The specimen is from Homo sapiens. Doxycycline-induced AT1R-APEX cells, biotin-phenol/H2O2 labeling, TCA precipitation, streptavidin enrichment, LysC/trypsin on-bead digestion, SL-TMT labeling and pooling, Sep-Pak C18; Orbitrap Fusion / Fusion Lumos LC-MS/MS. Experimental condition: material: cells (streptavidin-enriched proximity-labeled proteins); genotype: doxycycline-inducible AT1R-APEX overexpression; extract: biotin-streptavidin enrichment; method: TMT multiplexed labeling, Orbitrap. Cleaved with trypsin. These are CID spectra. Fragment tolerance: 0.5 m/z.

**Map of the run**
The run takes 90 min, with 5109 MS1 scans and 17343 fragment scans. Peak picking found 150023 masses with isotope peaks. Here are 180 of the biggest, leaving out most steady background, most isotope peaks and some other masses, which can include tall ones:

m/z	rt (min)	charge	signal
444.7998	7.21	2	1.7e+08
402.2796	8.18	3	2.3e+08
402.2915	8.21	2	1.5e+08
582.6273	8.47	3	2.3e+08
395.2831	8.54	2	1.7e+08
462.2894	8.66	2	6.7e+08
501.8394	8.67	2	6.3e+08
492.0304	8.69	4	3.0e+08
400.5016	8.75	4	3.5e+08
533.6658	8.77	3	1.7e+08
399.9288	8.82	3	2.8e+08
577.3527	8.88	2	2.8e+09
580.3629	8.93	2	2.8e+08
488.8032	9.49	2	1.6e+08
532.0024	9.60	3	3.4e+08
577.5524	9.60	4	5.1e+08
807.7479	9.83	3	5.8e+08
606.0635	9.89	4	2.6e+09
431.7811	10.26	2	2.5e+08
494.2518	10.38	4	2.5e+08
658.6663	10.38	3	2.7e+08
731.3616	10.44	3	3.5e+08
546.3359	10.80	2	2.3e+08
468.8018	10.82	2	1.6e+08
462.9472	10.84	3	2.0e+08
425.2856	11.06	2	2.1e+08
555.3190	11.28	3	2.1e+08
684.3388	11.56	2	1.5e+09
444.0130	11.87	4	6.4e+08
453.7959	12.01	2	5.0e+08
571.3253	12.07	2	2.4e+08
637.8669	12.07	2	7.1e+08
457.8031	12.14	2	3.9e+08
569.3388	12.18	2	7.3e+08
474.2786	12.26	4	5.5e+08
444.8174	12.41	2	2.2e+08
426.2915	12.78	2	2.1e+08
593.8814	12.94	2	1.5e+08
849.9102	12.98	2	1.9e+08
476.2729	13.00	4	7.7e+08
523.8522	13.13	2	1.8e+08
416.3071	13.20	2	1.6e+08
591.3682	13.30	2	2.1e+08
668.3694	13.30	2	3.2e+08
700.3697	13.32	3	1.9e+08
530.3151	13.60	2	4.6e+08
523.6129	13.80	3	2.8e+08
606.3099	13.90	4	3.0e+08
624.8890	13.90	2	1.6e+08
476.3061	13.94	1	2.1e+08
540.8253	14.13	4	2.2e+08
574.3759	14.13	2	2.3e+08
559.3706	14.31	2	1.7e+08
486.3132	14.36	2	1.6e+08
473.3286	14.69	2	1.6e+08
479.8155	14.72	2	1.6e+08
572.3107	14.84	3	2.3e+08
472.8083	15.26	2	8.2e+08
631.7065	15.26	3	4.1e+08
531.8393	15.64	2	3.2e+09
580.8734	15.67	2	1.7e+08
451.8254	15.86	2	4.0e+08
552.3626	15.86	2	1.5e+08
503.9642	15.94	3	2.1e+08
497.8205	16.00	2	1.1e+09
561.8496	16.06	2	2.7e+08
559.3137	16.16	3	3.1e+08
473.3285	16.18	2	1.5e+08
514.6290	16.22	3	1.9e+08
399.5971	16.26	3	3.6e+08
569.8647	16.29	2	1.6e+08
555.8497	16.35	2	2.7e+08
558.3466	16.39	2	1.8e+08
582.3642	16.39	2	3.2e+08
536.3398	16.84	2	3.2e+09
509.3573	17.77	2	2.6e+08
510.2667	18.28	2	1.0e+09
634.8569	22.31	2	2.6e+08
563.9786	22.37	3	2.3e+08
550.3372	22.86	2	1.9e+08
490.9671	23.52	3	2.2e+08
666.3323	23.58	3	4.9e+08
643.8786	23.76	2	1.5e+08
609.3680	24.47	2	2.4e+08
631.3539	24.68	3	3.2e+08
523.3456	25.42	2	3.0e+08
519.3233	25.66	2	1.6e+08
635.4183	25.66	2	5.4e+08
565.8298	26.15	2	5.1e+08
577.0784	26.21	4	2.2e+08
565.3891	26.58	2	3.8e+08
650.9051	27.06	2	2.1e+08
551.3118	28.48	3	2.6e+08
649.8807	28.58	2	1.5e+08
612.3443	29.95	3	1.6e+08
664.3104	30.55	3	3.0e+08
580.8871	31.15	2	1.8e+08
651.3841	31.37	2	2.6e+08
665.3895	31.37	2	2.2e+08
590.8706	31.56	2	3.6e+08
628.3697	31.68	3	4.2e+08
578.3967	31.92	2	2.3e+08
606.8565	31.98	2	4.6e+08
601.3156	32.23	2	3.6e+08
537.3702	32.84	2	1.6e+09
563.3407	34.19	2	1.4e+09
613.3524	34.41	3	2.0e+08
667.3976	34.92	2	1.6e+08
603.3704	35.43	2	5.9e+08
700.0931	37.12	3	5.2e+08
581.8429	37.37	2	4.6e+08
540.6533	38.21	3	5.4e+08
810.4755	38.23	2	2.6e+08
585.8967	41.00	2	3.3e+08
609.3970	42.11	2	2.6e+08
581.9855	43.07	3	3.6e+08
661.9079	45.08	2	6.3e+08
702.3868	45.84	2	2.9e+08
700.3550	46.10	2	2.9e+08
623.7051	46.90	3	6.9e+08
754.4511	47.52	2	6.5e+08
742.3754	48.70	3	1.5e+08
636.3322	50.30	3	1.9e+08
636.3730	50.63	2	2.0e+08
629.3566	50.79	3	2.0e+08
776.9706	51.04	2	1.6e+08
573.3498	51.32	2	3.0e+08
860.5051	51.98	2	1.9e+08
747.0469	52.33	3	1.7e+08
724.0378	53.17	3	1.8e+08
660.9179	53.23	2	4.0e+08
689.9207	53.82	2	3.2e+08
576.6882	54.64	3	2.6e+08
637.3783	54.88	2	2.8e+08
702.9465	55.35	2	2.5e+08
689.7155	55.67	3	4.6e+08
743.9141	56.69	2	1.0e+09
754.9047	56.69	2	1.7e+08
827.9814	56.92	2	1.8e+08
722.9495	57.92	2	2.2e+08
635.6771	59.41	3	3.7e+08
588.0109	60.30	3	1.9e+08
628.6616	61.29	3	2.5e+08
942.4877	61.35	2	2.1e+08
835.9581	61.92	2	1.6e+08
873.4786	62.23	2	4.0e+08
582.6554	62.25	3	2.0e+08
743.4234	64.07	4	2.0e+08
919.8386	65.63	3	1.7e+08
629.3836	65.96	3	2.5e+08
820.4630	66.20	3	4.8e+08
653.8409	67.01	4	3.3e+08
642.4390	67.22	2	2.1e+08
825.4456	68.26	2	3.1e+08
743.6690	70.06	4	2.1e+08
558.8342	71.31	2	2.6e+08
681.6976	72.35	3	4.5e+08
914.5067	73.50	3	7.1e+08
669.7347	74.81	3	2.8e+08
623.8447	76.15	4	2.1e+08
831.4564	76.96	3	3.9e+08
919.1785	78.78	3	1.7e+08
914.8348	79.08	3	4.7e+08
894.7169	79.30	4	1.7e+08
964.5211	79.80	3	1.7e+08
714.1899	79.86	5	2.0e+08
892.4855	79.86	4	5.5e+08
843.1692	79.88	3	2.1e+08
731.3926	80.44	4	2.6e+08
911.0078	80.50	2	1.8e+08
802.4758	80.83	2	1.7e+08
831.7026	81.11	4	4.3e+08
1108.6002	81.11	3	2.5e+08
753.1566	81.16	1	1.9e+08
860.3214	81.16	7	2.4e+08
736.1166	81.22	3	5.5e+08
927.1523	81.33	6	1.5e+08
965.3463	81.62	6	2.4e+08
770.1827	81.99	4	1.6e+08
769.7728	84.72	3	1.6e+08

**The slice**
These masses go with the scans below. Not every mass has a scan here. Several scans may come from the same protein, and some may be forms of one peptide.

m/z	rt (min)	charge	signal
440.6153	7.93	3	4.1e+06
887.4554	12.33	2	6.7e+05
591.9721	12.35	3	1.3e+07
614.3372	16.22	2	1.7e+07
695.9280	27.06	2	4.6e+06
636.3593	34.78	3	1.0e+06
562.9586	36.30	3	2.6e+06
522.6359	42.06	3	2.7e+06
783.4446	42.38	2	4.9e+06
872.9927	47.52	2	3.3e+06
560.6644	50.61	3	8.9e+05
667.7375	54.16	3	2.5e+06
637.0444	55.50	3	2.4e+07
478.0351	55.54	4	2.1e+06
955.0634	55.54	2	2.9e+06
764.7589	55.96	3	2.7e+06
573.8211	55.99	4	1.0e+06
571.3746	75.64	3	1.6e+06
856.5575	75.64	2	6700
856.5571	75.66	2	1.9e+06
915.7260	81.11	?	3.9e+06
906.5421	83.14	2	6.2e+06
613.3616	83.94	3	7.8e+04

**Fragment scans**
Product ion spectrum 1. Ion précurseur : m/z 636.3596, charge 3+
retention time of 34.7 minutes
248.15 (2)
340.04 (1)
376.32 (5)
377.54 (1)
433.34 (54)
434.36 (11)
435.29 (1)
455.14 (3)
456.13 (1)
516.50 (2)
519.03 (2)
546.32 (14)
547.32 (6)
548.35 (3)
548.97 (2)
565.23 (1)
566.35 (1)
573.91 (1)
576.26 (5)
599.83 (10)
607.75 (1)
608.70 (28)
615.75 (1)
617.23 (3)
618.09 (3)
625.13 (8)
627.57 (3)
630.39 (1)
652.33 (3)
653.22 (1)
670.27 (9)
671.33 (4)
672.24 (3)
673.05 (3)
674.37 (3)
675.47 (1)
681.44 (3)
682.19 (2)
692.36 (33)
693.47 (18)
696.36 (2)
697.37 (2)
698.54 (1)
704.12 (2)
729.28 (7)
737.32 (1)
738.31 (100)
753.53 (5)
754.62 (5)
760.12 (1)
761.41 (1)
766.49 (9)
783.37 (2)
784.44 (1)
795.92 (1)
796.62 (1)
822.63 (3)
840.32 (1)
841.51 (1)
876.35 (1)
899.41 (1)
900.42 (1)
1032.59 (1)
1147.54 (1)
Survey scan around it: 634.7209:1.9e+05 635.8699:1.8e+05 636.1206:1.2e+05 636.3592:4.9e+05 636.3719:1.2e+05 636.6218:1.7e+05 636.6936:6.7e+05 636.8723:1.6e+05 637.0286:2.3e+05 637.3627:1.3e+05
Match: [+229.1629]-FTTIPNQDSQLGK[+229.1629]
Assignment confidence: 0.99
What each peak is: 376.32 y1; 433.34 y2; 546.32 y3; 692.36 b4; 617.23 b9^2; 681.44 b10^2; 738.31 b11^2; 608.70 y9^2 or b9-H2O^2; 434.36 y2 isotope; 547.32 y3 isotope; 693.47 b4 isotope

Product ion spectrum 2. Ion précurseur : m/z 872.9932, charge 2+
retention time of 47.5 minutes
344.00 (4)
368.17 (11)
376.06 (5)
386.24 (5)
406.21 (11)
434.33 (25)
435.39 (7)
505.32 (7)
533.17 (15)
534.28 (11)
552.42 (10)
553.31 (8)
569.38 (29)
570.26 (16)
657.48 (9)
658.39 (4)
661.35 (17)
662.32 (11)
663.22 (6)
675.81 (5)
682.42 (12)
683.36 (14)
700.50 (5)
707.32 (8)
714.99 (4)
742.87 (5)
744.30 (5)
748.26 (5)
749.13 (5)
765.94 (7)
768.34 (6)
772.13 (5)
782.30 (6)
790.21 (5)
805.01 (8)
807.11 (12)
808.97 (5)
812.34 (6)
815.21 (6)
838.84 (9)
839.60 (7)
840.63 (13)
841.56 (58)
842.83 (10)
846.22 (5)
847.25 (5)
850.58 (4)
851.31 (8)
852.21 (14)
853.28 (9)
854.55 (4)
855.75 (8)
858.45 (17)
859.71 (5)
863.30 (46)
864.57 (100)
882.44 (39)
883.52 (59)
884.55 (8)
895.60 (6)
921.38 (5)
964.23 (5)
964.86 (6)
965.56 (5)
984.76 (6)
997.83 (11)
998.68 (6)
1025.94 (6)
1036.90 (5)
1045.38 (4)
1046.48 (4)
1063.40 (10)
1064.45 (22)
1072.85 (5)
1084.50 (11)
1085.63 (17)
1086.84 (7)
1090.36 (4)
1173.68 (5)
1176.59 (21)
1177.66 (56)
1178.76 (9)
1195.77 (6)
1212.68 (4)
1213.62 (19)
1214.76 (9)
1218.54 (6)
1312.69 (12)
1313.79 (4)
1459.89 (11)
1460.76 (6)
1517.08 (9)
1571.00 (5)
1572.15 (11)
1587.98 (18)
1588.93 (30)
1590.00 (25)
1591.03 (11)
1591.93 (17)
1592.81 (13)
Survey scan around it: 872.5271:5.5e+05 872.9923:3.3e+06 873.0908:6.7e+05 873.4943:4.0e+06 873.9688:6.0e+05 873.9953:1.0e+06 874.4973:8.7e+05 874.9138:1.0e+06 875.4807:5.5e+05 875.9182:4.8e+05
Match: [+229.1629]-GFVQSDTVLPSPIR
Assignment confidence: 0.99
What each peak is: 569.38 y5; 682.42 y6; 882.44 y8; 1084.50 y10; 1212.68 y11; 434.33 b2; 533.17 b3; 661.35 b4; 748.26 b5; 863.30 b6; 1063.40 b8; 1176.59 b9; 1571.00 b13; 368.17 y3-NH3; 1045.38 b8-H2O; 406.21 a2; 505.32 a3; 435.39 b2 isotope

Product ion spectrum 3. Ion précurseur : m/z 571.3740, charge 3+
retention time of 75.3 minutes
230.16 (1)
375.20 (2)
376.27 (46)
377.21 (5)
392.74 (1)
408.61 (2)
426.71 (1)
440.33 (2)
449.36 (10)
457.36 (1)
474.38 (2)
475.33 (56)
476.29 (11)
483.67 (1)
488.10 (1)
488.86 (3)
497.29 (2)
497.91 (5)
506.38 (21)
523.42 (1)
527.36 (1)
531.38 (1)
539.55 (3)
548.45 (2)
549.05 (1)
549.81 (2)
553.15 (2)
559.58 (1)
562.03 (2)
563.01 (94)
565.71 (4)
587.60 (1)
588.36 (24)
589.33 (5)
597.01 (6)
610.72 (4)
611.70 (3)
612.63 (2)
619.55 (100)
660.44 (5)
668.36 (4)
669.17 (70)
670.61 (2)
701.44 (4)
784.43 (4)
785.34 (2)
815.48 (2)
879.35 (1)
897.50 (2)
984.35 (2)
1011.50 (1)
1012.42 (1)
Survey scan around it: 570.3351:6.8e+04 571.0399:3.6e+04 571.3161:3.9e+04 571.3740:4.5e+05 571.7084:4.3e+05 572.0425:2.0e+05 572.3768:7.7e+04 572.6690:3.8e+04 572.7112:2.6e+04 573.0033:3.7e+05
Match: [+229.1629]-VVVEQLNLLVK[+229.1629]
Assignment confidence: 0.99
What each peak is: 376.27 y1; 475.33 y2; 588.36 y3; 701.44 y4; 815.48 y5; 784.43 b5; 897.50 b6; 449.36 b6^2; 506.38 b7^2; 563.01 b8^2; 619.55 b9^2; 669.17 b10^2; 497.29 b7-H2O^2; 377.21 y1 isotope; 476.29 y2 isotope; 589.33 y3 isotope; 785.34 b5 isotope

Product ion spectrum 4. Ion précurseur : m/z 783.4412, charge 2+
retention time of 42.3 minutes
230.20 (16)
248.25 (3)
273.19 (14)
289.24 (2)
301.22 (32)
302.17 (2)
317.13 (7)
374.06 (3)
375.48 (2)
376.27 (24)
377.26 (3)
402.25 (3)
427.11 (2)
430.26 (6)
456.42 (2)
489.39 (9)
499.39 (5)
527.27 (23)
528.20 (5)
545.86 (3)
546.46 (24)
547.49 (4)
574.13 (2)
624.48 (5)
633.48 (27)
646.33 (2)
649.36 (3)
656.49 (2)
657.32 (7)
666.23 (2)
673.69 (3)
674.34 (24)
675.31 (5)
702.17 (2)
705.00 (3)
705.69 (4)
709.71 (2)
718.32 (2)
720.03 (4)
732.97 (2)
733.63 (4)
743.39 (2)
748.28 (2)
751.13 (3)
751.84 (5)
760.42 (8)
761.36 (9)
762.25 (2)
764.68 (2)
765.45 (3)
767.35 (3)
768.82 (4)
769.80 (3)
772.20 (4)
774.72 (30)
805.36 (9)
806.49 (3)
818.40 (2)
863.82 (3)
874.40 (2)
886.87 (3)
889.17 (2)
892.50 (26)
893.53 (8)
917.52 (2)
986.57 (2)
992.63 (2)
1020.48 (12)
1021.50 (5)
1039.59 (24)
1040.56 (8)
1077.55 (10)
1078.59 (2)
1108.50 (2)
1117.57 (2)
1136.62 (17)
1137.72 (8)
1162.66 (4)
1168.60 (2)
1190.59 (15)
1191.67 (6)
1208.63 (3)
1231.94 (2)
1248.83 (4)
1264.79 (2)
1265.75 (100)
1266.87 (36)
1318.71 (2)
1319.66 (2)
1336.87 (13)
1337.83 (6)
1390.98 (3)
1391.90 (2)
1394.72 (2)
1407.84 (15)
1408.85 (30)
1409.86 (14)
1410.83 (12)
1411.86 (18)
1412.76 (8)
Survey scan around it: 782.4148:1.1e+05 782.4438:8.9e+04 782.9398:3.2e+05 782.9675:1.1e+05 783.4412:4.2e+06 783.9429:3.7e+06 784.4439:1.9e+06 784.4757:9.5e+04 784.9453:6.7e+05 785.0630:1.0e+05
Match: [+229.1629]-APEFSMQGLK[+229.1629]
Assignment confidence: 0.99
What each peak is: 376.27 y1; 489.39 y2; 546.46 y3; 805.36 y5; 892.50 y6; 1039.59 y7; 1265.75 y9; 633.48 y9^2; 301.22 b1; 527.27 b3; 761.36 b5; 1020.48 b7; 1077.55 b8; 1190.59 b9; 743.39 b5-H2O; 273.19 a1; 499.39 a3; 646.33 a4; 1162.66 a9; 674.34 b4 or y4; 774.72 prec-H2O^2; 377.26 y1 isotope; 528.20 b3 isotope; 547.49 y3 isotope; 762.25 b5 isotope; 806.49 y5 isotope; 893.53 y6 isotope; 1040.56 y7 isotope; 1078.59 b8 isotope; 1191.67 b9 isotope; 1266.87 y9 isotope

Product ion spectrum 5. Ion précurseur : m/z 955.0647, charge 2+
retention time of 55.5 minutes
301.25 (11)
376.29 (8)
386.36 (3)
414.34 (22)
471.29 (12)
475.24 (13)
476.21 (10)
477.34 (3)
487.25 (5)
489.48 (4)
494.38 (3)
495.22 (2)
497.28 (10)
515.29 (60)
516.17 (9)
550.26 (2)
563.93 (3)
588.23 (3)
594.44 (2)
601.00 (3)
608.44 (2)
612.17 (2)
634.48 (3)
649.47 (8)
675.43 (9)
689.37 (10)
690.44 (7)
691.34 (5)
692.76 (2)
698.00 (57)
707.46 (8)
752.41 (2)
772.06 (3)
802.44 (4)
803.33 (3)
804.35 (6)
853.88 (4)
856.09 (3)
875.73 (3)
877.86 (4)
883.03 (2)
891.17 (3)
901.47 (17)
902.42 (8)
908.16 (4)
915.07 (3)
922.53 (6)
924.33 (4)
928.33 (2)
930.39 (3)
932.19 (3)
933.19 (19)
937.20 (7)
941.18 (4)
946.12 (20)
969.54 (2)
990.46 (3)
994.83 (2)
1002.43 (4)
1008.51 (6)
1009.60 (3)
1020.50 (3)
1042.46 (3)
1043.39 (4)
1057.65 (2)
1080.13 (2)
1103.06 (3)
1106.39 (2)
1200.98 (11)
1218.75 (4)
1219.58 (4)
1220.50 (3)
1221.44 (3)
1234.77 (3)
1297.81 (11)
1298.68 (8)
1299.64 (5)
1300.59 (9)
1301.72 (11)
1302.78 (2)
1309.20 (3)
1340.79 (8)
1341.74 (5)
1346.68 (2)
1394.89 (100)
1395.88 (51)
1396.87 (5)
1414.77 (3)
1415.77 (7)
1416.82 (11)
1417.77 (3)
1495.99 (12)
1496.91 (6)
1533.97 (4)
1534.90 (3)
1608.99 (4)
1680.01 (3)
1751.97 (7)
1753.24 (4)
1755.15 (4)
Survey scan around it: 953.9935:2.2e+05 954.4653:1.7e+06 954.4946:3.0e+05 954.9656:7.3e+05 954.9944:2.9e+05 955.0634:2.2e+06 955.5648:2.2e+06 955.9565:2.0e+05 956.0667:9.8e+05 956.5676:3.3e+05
Match: [+229.1629]-ALTPPPTTPEWIK[+229.1629]
Assignment confidence: 0.99
What each peak is: 376.29 y1; 489.48 y2; 675.43 y3; 901.47 y5; 1200.98 y8; 1297.81 y9; 649.47 y9^2; 1394.89 y10; 698.00 y10^2; 1495.99 y11; 1608.99 y12; 301.25 b1; 414.34 b2; 515.29 b3; 1008.51 b8; 1234.77 b10; 1533.97 b12; 471.29 y2-H2O; 497.28 b3-H2O; 594.44 b4-H2O; 386.36 a2; 487.25 a3; 946.12 prec-H2O^2; 516.17 b3 isotope; 902.42 y5 isotope; 1009.60 b8 isotope; 1298.68 y9 isotope; 1395.88 y10 isotope; 1496.91 y11 isotope; 1534.90 b12 isotope

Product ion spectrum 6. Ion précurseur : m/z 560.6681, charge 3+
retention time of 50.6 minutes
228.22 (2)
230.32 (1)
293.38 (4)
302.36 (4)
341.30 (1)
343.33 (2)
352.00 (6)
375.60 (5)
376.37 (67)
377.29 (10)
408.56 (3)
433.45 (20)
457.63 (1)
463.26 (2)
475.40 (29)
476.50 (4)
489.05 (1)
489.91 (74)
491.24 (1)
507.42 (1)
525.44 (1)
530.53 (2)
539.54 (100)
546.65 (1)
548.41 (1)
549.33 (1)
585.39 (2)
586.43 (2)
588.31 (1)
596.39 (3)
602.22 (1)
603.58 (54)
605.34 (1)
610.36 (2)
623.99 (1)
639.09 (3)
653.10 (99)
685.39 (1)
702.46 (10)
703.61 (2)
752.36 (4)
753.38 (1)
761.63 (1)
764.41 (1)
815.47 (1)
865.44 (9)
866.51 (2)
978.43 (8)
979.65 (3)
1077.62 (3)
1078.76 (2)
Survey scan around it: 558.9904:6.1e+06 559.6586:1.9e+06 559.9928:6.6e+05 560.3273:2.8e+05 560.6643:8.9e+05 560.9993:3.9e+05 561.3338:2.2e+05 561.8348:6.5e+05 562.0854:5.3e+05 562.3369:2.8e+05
Match: [+229.1629]-C[+57.0215]AYQILVQVK[+229.1629]
Assignment confidence: 0.99
What each peak is: 376.37 y1; 475.40 y2; 302.36 y3^2; 702.46 y4; 408.56 y5^2; 610.36 y8^2; 752.36 b4; 865.44 b5; 433.45 b5^2; 978.43 b6; 489.91 b6^2; 1077.62 b7; 539.54 b7^2; 603.58 b8^2; 653.10 b9^2; 585.39 y3-H2O; 586.43 y3-NH3; 596.39 a3; 377.29 y1 isotope; 476.50 y2 isotope; 703.61 y4 isotope; 753.38 b4 isotope; 866.51 b5 isotope; 1078.76 b7 isotope

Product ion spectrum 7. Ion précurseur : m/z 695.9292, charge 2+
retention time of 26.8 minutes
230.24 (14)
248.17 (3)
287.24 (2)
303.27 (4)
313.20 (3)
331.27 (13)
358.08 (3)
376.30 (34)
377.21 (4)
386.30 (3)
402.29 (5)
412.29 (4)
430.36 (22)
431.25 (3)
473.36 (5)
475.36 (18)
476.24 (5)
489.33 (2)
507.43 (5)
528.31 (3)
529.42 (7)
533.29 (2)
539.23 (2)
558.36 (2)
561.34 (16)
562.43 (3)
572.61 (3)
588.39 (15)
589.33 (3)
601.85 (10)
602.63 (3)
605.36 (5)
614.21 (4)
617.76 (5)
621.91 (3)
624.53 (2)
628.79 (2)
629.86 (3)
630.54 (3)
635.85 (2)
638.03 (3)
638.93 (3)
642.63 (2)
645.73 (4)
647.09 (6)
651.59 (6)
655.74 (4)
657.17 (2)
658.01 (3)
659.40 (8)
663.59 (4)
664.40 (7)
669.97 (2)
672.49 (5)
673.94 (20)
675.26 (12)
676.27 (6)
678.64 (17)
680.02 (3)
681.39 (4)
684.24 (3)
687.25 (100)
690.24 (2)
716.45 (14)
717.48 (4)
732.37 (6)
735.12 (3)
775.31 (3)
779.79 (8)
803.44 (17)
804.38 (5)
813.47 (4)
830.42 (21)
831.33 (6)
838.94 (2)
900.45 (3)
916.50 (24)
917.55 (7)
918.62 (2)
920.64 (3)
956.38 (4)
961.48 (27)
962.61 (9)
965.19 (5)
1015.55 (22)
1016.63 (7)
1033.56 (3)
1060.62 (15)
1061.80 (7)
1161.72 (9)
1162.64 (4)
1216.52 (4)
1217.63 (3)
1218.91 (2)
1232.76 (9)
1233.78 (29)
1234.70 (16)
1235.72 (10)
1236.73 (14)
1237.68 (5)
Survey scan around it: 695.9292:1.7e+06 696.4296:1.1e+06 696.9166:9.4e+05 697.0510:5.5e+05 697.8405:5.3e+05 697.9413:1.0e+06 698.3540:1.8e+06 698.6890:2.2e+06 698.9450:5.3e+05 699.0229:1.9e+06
Match: [+229.1629]-TVMNGALVK[+229.1629]
Assignment confidence: 0.99
What each peak is: 376.30 y1; 475.36 y2; 588.39 y3; 659.40 y4; 716.45 y5; 830.42 y6; 961.48 y7; 1060.62 y8; 331.27 b1; 430.36 b2; 561.34 b3; 675.26 b4; 732.37 b5; 803.44 b6; 916.50 b7; 1015.55 b8; 813.47 y6-NH3; 412.29 b2-H2O; 303.27 a1; 402.29 a2; 533.29 a3; 687.25 prec-H2O^2; 377.21 y1 isotope; 431.25 b2 isotope; 476.24 y2 isotope; 562.43 b3 isotope; 589.33 y3 isotope; 676.27 b4 isotope; 717.48 y5 isotope; 804.38 b6 isotope; 831.33 y6 isotope; 917.55 b7 isotope; 962.61 y7 isotope; 1016.63 b8 isotope; 1061.80 y8 isotope

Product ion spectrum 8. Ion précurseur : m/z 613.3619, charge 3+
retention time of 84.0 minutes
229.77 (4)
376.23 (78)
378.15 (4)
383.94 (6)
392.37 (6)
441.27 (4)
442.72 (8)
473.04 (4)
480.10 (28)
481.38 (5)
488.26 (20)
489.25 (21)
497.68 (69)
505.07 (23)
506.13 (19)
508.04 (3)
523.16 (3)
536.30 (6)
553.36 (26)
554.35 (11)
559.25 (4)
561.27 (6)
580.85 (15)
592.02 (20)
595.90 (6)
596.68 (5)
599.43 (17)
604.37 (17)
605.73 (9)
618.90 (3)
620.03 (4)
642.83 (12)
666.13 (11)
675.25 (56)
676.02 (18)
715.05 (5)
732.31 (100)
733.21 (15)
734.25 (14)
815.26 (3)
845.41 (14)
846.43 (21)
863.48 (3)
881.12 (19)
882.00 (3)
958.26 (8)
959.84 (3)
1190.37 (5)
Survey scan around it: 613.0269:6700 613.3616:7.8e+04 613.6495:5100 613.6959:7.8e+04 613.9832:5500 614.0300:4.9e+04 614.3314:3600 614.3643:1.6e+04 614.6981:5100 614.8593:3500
Match: [+229.1629]-LFELILM[+15.9949]EDIK[+229.1629]
Assignment confidence: 0.99
What each peak is: 376.23 y1; 489.25 y2; 604.37 y3; 497.68 y6^2; 732.31 b4; 845.41 b5; 480.10 b6^2; 553.36 b7^2; 488.26 y6-H2O^2; 675.25 b9^2 or y9^2; 733.21 b4 isotope

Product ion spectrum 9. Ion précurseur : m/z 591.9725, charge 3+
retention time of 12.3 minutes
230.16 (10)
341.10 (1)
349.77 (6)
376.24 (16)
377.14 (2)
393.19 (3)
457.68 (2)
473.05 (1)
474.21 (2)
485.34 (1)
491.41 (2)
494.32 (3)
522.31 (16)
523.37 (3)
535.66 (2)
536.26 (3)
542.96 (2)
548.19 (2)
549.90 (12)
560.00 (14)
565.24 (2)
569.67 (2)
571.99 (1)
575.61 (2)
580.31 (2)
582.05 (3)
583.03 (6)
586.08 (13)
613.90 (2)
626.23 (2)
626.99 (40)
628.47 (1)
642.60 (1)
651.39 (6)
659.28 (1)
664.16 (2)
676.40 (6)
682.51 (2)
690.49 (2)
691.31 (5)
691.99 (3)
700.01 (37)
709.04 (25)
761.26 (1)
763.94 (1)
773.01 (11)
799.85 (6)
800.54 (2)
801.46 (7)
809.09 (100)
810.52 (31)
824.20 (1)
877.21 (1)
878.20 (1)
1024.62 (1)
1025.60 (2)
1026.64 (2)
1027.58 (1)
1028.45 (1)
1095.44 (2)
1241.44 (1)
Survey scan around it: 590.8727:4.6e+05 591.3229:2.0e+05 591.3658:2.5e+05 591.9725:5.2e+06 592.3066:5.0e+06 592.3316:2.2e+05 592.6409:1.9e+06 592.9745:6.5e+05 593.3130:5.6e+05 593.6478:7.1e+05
Match: [+229.1629]-YEPAAVSEQGDK[+229.1629] with a sodium ion in place of a proton (+21.982 Da) (unlocalised)
Assignment confidence: 0.90
What each peak is: 376.24 y1; 676.40 y4; 542.96 y8^2; 626.99 y10^2; 393.19 b1; 522.31 b2; 549.90 b8^2; 613.90 b9^2; 700.01 b11^2; 810.52 y5-NH3; 682.51 y11-H2O^2; 494.32 a2; 586.08 prec-H2O^3; 377.14 y1 isotope; 523.37 b2 isotope

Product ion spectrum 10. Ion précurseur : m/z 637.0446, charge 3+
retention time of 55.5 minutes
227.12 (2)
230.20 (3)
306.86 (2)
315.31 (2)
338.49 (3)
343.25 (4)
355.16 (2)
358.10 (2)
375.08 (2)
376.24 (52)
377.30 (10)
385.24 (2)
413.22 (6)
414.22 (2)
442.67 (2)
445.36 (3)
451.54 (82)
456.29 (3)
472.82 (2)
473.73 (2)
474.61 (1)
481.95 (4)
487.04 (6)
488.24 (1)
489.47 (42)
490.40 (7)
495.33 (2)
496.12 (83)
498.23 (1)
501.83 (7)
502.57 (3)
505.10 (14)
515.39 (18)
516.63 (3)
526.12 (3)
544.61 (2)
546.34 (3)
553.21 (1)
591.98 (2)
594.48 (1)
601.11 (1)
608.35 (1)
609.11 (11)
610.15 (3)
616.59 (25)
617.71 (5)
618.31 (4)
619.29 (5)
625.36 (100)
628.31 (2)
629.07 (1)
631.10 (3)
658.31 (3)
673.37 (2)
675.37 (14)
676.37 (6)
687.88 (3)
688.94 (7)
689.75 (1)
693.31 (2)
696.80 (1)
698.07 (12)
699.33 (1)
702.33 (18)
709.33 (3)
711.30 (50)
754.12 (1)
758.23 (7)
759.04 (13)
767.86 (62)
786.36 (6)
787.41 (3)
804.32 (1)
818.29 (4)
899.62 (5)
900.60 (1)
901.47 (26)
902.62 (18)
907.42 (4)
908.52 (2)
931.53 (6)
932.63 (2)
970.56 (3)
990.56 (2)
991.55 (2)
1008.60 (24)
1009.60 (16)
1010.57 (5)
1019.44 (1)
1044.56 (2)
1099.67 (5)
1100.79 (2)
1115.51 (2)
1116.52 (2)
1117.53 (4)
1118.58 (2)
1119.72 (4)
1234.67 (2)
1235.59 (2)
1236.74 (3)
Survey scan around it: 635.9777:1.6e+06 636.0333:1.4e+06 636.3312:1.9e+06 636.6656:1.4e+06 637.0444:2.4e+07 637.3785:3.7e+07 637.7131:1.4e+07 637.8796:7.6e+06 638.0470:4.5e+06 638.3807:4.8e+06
Same neutral mass as scan 5, at another charge and at about the same time. Recurring here: scan 5's b3, b8, b10, y1, y2, y3, y5 and y10^2.
Match: [+229.1629]-ALTPPPTTPEWIK[+229.1629]
Assignment confidence: 0.99
What each peak is: 376.24 y1; 489.47 y2; 675.37 y3; 901.47 y5; 451.54 y5^2; 501.83 y6^2; 698.07 y10^2; 515.39 b3; 709.33 b5; 907.42 b7; 1008.60 b8; 505.10 b8^2; 1234.67 b10; 711.30 b11^2; 767.86 b12^2; 496.12 b8-H2O^2; 609.11 b10-H2O^2; 702.33 b11-H2O^2 or b11-NH3^2; 377.30 y1 isotope; 490.40 y2 isotope; 676.37 y3 isotope; 902.62 y5 isotope; 908.52 b7 isotope; 1009.60 b8 isotope

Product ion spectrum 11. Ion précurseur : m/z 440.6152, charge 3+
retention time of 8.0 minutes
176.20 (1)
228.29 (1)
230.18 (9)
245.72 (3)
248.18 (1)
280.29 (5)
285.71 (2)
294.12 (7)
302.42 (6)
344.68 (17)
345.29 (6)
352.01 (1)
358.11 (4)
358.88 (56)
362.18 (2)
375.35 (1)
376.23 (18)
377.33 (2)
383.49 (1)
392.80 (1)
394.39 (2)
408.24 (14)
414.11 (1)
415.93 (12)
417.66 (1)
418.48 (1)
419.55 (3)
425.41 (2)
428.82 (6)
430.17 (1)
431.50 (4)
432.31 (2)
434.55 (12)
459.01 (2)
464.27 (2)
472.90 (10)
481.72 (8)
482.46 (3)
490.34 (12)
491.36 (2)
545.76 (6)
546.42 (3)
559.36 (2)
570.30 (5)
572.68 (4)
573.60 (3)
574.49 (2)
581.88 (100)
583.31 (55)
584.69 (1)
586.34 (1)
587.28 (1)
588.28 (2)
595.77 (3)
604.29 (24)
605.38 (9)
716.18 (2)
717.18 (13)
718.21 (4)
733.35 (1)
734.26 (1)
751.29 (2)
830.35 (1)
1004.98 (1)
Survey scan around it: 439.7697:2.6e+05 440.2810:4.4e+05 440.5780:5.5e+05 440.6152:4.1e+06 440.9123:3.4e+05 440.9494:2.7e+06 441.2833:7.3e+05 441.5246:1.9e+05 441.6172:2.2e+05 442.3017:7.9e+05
Match: [+229.1629]-M[+15.9949]ILDLLK[+229.1629]
Assignment confidence: 0.30
Alternatives: [+229.1629]-M[+15.9949]LLDILK[+229.1629] (prob. 0.30)
What each peak is, taking the likeliest candidate: 376.23 y1; 717.18 y4; 415.93 y5^2; 490.34 b2; 434.55 prec-H2O^3; 491.36 b2 isotope

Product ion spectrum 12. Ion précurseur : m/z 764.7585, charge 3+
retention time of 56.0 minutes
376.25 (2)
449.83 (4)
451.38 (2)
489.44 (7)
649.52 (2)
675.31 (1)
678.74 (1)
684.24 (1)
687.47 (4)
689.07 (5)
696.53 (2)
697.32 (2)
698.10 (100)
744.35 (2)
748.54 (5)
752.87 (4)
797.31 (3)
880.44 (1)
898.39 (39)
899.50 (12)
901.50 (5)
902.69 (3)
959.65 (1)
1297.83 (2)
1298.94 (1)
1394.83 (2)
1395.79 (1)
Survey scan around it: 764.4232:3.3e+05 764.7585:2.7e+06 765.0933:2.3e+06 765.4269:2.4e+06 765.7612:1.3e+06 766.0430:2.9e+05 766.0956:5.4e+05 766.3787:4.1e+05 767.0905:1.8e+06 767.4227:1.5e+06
Relative to scan 5, the neutral mass is about 383.14 Da heavier. Recurring here: that scan's y1, y5, y9, y10 and y10^2. Moved by the same mass: that scan's b2 to 797.31 (b6 here), b3 to 898.39 (b7 here).
Match: [+229.1629]-DGPNALTPPPTTPEWIK[+229.1629]
Assignment confidence: 0.99
What each peak is: 376.25 y1; 901.50 y5; 451.38 y5^2; 1297.83 y9; 1394.83 y10; 698.10 y10^2; 748.54 y11^2; 797.31 b6; 898.39 b7; 449.83 b7^2; 689.07 y10-H2O^2; 687.47 b12-H2O^2; 899.50 b7 isotope; 1298.94 y9 isotope; 1395.79 y10 isotope

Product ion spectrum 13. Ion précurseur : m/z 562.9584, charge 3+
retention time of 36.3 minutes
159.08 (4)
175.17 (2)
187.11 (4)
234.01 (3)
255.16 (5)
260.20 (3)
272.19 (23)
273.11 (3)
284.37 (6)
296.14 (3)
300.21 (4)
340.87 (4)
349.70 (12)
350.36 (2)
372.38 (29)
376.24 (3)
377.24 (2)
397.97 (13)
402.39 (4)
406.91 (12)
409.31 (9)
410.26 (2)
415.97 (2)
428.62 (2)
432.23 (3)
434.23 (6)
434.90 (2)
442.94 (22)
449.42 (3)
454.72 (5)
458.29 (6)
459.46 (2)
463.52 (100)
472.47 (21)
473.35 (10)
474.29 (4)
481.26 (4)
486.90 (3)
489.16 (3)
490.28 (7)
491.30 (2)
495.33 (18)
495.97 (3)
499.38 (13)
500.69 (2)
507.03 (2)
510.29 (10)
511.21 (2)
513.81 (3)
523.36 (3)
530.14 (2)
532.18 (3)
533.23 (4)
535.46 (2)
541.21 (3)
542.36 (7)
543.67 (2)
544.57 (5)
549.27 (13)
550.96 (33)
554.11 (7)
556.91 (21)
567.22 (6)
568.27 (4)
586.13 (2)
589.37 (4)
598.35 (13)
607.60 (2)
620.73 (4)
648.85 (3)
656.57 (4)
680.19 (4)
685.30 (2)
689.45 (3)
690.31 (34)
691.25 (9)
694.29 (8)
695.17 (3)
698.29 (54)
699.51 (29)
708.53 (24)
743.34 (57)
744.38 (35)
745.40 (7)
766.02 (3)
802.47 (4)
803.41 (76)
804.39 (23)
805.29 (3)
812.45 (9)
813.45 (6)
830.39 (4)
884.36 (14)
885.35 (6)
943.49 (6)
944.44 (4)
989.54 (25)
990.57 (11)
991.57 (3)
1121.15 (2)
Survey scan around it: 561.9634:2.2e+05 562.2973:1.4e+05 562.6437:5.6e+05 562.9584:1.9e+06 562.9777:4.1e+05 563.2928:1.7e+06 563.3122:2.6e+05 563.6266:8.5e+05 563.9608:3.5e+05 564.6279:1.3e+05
Match: [+229.1629]-PYAELWMGTHPR
Assignment confidence: 0.99
What each peak is: 175.17 y1; 272.19 y2; 409.31 y3; 510.29 y4; 567.22 y5; 698.29 y6; 349.70 y6^2; 884.36 y7; 442.94 y7^2; 499.38 y8^2; 490.28 b2; 690.31 b4; 803.41 b5; 989.54 b6; 495.33 b6^2; 708.53 b10^2; 549.27 y5-H2O; 556.91 prec-H2O^3; 159.08 immonium W; 410.26 y3 isotope; 491.30 b2 isotope; 511.21 y4 isotope; 691.25 b4 isotope; 804.39 b5 isotope; 885.35 y7 isotope; 990.57 b6 isotope

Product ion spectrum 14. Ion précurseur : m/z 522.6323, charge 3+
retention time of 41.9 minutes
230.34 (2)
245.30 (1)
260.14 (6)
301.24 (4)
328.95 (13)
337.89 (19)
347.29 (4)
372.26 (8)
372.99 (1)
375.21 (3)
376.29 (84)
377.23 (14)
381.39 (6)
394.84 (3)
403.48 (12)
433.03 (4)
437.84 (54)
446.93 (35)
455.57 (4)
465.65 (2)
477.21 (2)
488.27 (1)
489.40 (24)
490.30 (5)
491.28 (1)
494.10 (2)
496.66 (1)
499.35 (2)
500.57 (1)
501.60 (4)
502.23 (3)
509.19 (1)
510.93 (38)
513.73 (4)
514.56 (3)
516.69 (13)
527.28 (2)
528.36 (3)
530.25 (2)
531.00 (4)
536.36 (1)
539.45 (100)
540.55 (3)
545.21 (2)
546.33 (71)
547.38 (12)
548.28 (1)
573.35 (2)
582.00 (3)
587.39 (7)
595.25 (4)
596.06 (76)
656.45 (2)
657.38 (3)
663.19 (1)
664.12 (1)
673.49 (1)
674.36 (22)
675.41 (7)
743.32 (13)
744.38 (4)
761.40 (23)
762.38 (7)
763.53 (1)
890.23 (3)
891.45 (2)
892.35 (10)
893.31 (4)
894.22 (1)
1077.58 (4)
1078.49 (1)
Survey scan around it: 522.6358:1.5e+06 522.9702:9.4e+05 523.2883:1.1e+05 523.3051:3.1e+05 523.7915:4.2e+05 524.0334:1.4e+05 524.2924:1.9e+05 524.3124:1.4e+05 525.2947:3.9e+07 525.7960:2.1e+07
The same neutral mass as scan 4, in a different charge state and at about the same time. Recurring here: scan 4's b1, b3, b5, b8, y1, y2 and y3.
Match: [+229.1629]-APEFSMQGLK[+229.1629]
Assignment confidence: 0.99
What each peak is: 376.29 y1; 489.40 y2; 546.33 y3; 403.48 y5^2; 301.24 b1; 527.28 b3; 761.40 b5; 510.93 b7^2; 1077.58 b8; 539.45 b8^2; 596.06 b9^2; 528.36 y3-H2O; 743.32 b5-H2O; 372.26 b5-H2O^2; 530.25 b8-H2O^2; 337.89 y4^2 or b4^2; 437.84 b6-H2O^2 or y6-H2O^2; 446.93 y6^2 or b6^2; 674.36 b4 or y4; 892.35 b6 or y6; 516.69 prec-H2O^3; 377.23 y1 isotope; 490.30 y2 isotope; 547.38 y3 isotope; 744.38 b5-H2O isotope; 762.38 b5 isotope; 1078.49 b8 isotope

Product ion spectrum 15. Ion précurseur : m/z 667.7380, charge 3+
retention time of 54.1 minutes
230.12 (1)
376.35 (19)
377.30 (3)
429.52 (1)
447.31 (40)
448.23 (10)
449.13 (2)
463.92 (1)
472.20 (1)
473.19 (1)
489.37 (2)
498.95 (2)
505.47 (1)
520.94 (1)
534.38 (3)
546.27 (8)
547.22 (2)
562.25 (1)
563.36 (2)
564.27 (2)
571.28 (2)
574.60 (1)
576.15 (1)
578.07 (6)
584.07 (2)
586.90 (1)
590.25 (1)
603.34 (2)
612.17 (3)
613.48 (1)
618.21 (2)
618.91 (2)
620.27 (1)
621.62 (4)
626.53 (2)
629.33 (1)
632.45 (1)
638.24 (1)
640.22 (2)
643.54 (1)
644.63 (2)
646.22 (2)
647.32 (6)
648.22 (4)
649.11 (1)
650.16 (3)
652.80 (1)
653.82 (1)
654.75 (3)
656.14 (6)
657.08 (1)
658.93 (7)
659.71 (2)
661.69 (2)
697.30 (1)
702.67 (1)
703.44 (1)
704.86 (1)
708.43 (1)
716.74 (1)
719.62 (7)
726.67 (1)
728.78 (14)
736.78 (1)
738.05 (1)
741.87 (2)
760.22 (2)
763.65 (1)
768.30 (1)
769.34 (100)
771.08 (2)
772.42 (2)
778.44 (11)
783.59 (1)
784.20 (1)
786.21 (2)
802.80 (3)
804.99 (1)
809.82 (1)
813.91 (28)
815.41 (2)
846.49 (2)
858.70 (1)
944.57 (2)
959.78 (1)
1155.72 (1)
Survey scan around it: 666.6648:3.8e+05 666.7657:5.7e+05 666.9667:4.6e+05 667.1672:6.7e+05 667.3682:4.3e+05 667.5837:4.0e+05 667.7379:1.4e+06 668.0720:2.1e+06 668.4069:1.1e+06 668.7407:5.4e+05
Match: [+229.1629]-EIVSQTGPISLTVAK[+229.1629]
Assignment confidence: 0.99
What each peak is: 376.35 y1; 447.31 y2; 546.27 y3; 647.32 y4; 571.28 b3; 728.78 b12^2; 778.44 b13^2; 813.91 b14^2; 769.34 b5-NH3 or b13-H2O^2; 661.69 prec-H2O^3; 377.30 y1 isotope; 448.23 y2 isotope; 547.22 y3 isotope

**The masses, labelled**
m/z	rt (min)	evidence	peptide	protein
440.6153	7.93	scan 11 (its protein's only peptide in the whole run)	[+229.1629]-M[+15.9949]ILDLLK[+229.1629] (only a guess)	PDCD4 (or a close relative), if the peptide is right (rests on one peptide)
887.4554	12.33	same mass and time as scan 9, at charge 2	[+229.1629]-YEPAAVSEQGDK[+229.1629], carrying a sodium ion in place of a proton (+21.982 Da) at an undetermined site	ATP1A1
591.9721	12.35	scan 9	[+229.1629]-YEPAAVSEQGDK[+229.1629] plus a sodium ion in place of a proton (+21.982 Da), site not determined	ATP1A1
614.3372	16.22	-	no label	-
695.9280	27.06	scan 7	[+229.1629]-TVMNGALVK[+229.1629]	SLC6A6
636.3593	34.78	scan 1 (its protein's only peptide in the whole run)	[+229.1629]-FTTIPNQDSQLGK[+229.1629]	DEPDC7 (rests on one peptide)
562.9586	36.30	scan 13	[+229.1629]-PYAELWMGTHPR	MPI
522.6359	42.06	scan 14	[+229.1629]-APEFSMQGLK[+229.1629]	EPCAM
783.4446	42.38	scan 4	[+229.1629]-APEFSMQGLK[+229.1629]	EPCAM
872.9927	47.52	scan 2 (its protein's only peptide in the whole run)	[+229.1629]-GFVQSDTVLPSPIR	ZDHHC18 (rests on one peptide)
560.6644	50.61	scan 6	[+229.1629]-C[+57.0215]AYQILVQVK[+229.1629]	PPP5C
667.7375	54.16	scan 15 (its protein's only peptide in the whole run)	[+229.1629]-EIVSQTGPISLTVAK[+229.1629]	DVL1P1 (or a close relative) (rests on one peptide)
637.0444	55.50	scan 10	[+229.1629]-ALTPPPTTPEWIK[+229.1629]	ATP1A1
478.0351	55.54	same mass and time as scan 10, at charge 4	[+229.1629]-ALTPPPTTPEWIK[+229.1629]	ATP1A1
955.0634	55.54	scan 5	[+229.1629]-ALTPPPTTPEWIK[+229.1629]	ATP1A1
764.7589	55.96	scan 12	[+229.1629]-DGPNALTPPPTTPEWIK[+229.1629]	ATP1A1
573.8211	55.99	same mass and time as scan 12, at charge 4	[+229.1629]-DGPNALTPPPTTPEWIK[+229.1629]	ATP1A1
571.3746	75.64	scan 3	[+229.1629]-VVVEQLNLLVK[+229.1629]	MPI
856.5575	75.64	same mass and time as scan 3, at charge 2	[+229.1629]-VVVEQLNLLVK[+229.1629]	MPI
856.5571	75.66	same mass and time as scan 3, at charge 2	[+229.1629]-VVVEQLNLLVK[+229.1629]	MPI
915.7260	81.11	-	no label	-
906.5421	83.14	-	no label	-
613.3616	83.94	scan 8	[+229.1629]-LFELILM[+15.9949]EDIK[+229.1629]	AKT3

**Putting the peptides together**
- Scans 3 and 13: 2 peptides of Mannose-6-phosphate isomerase (MPI, P34949). These scans cover residues 45-56 and 208-218 of its 423 residues.
- Scans 5, 9, 10 and 12: 3 peptides of Sodium/potassium-transporting ATPase subunit alpha-1 (ATP1A1, P05023). These scans cover residues 10-21 and 75-91 of its 1023 residues.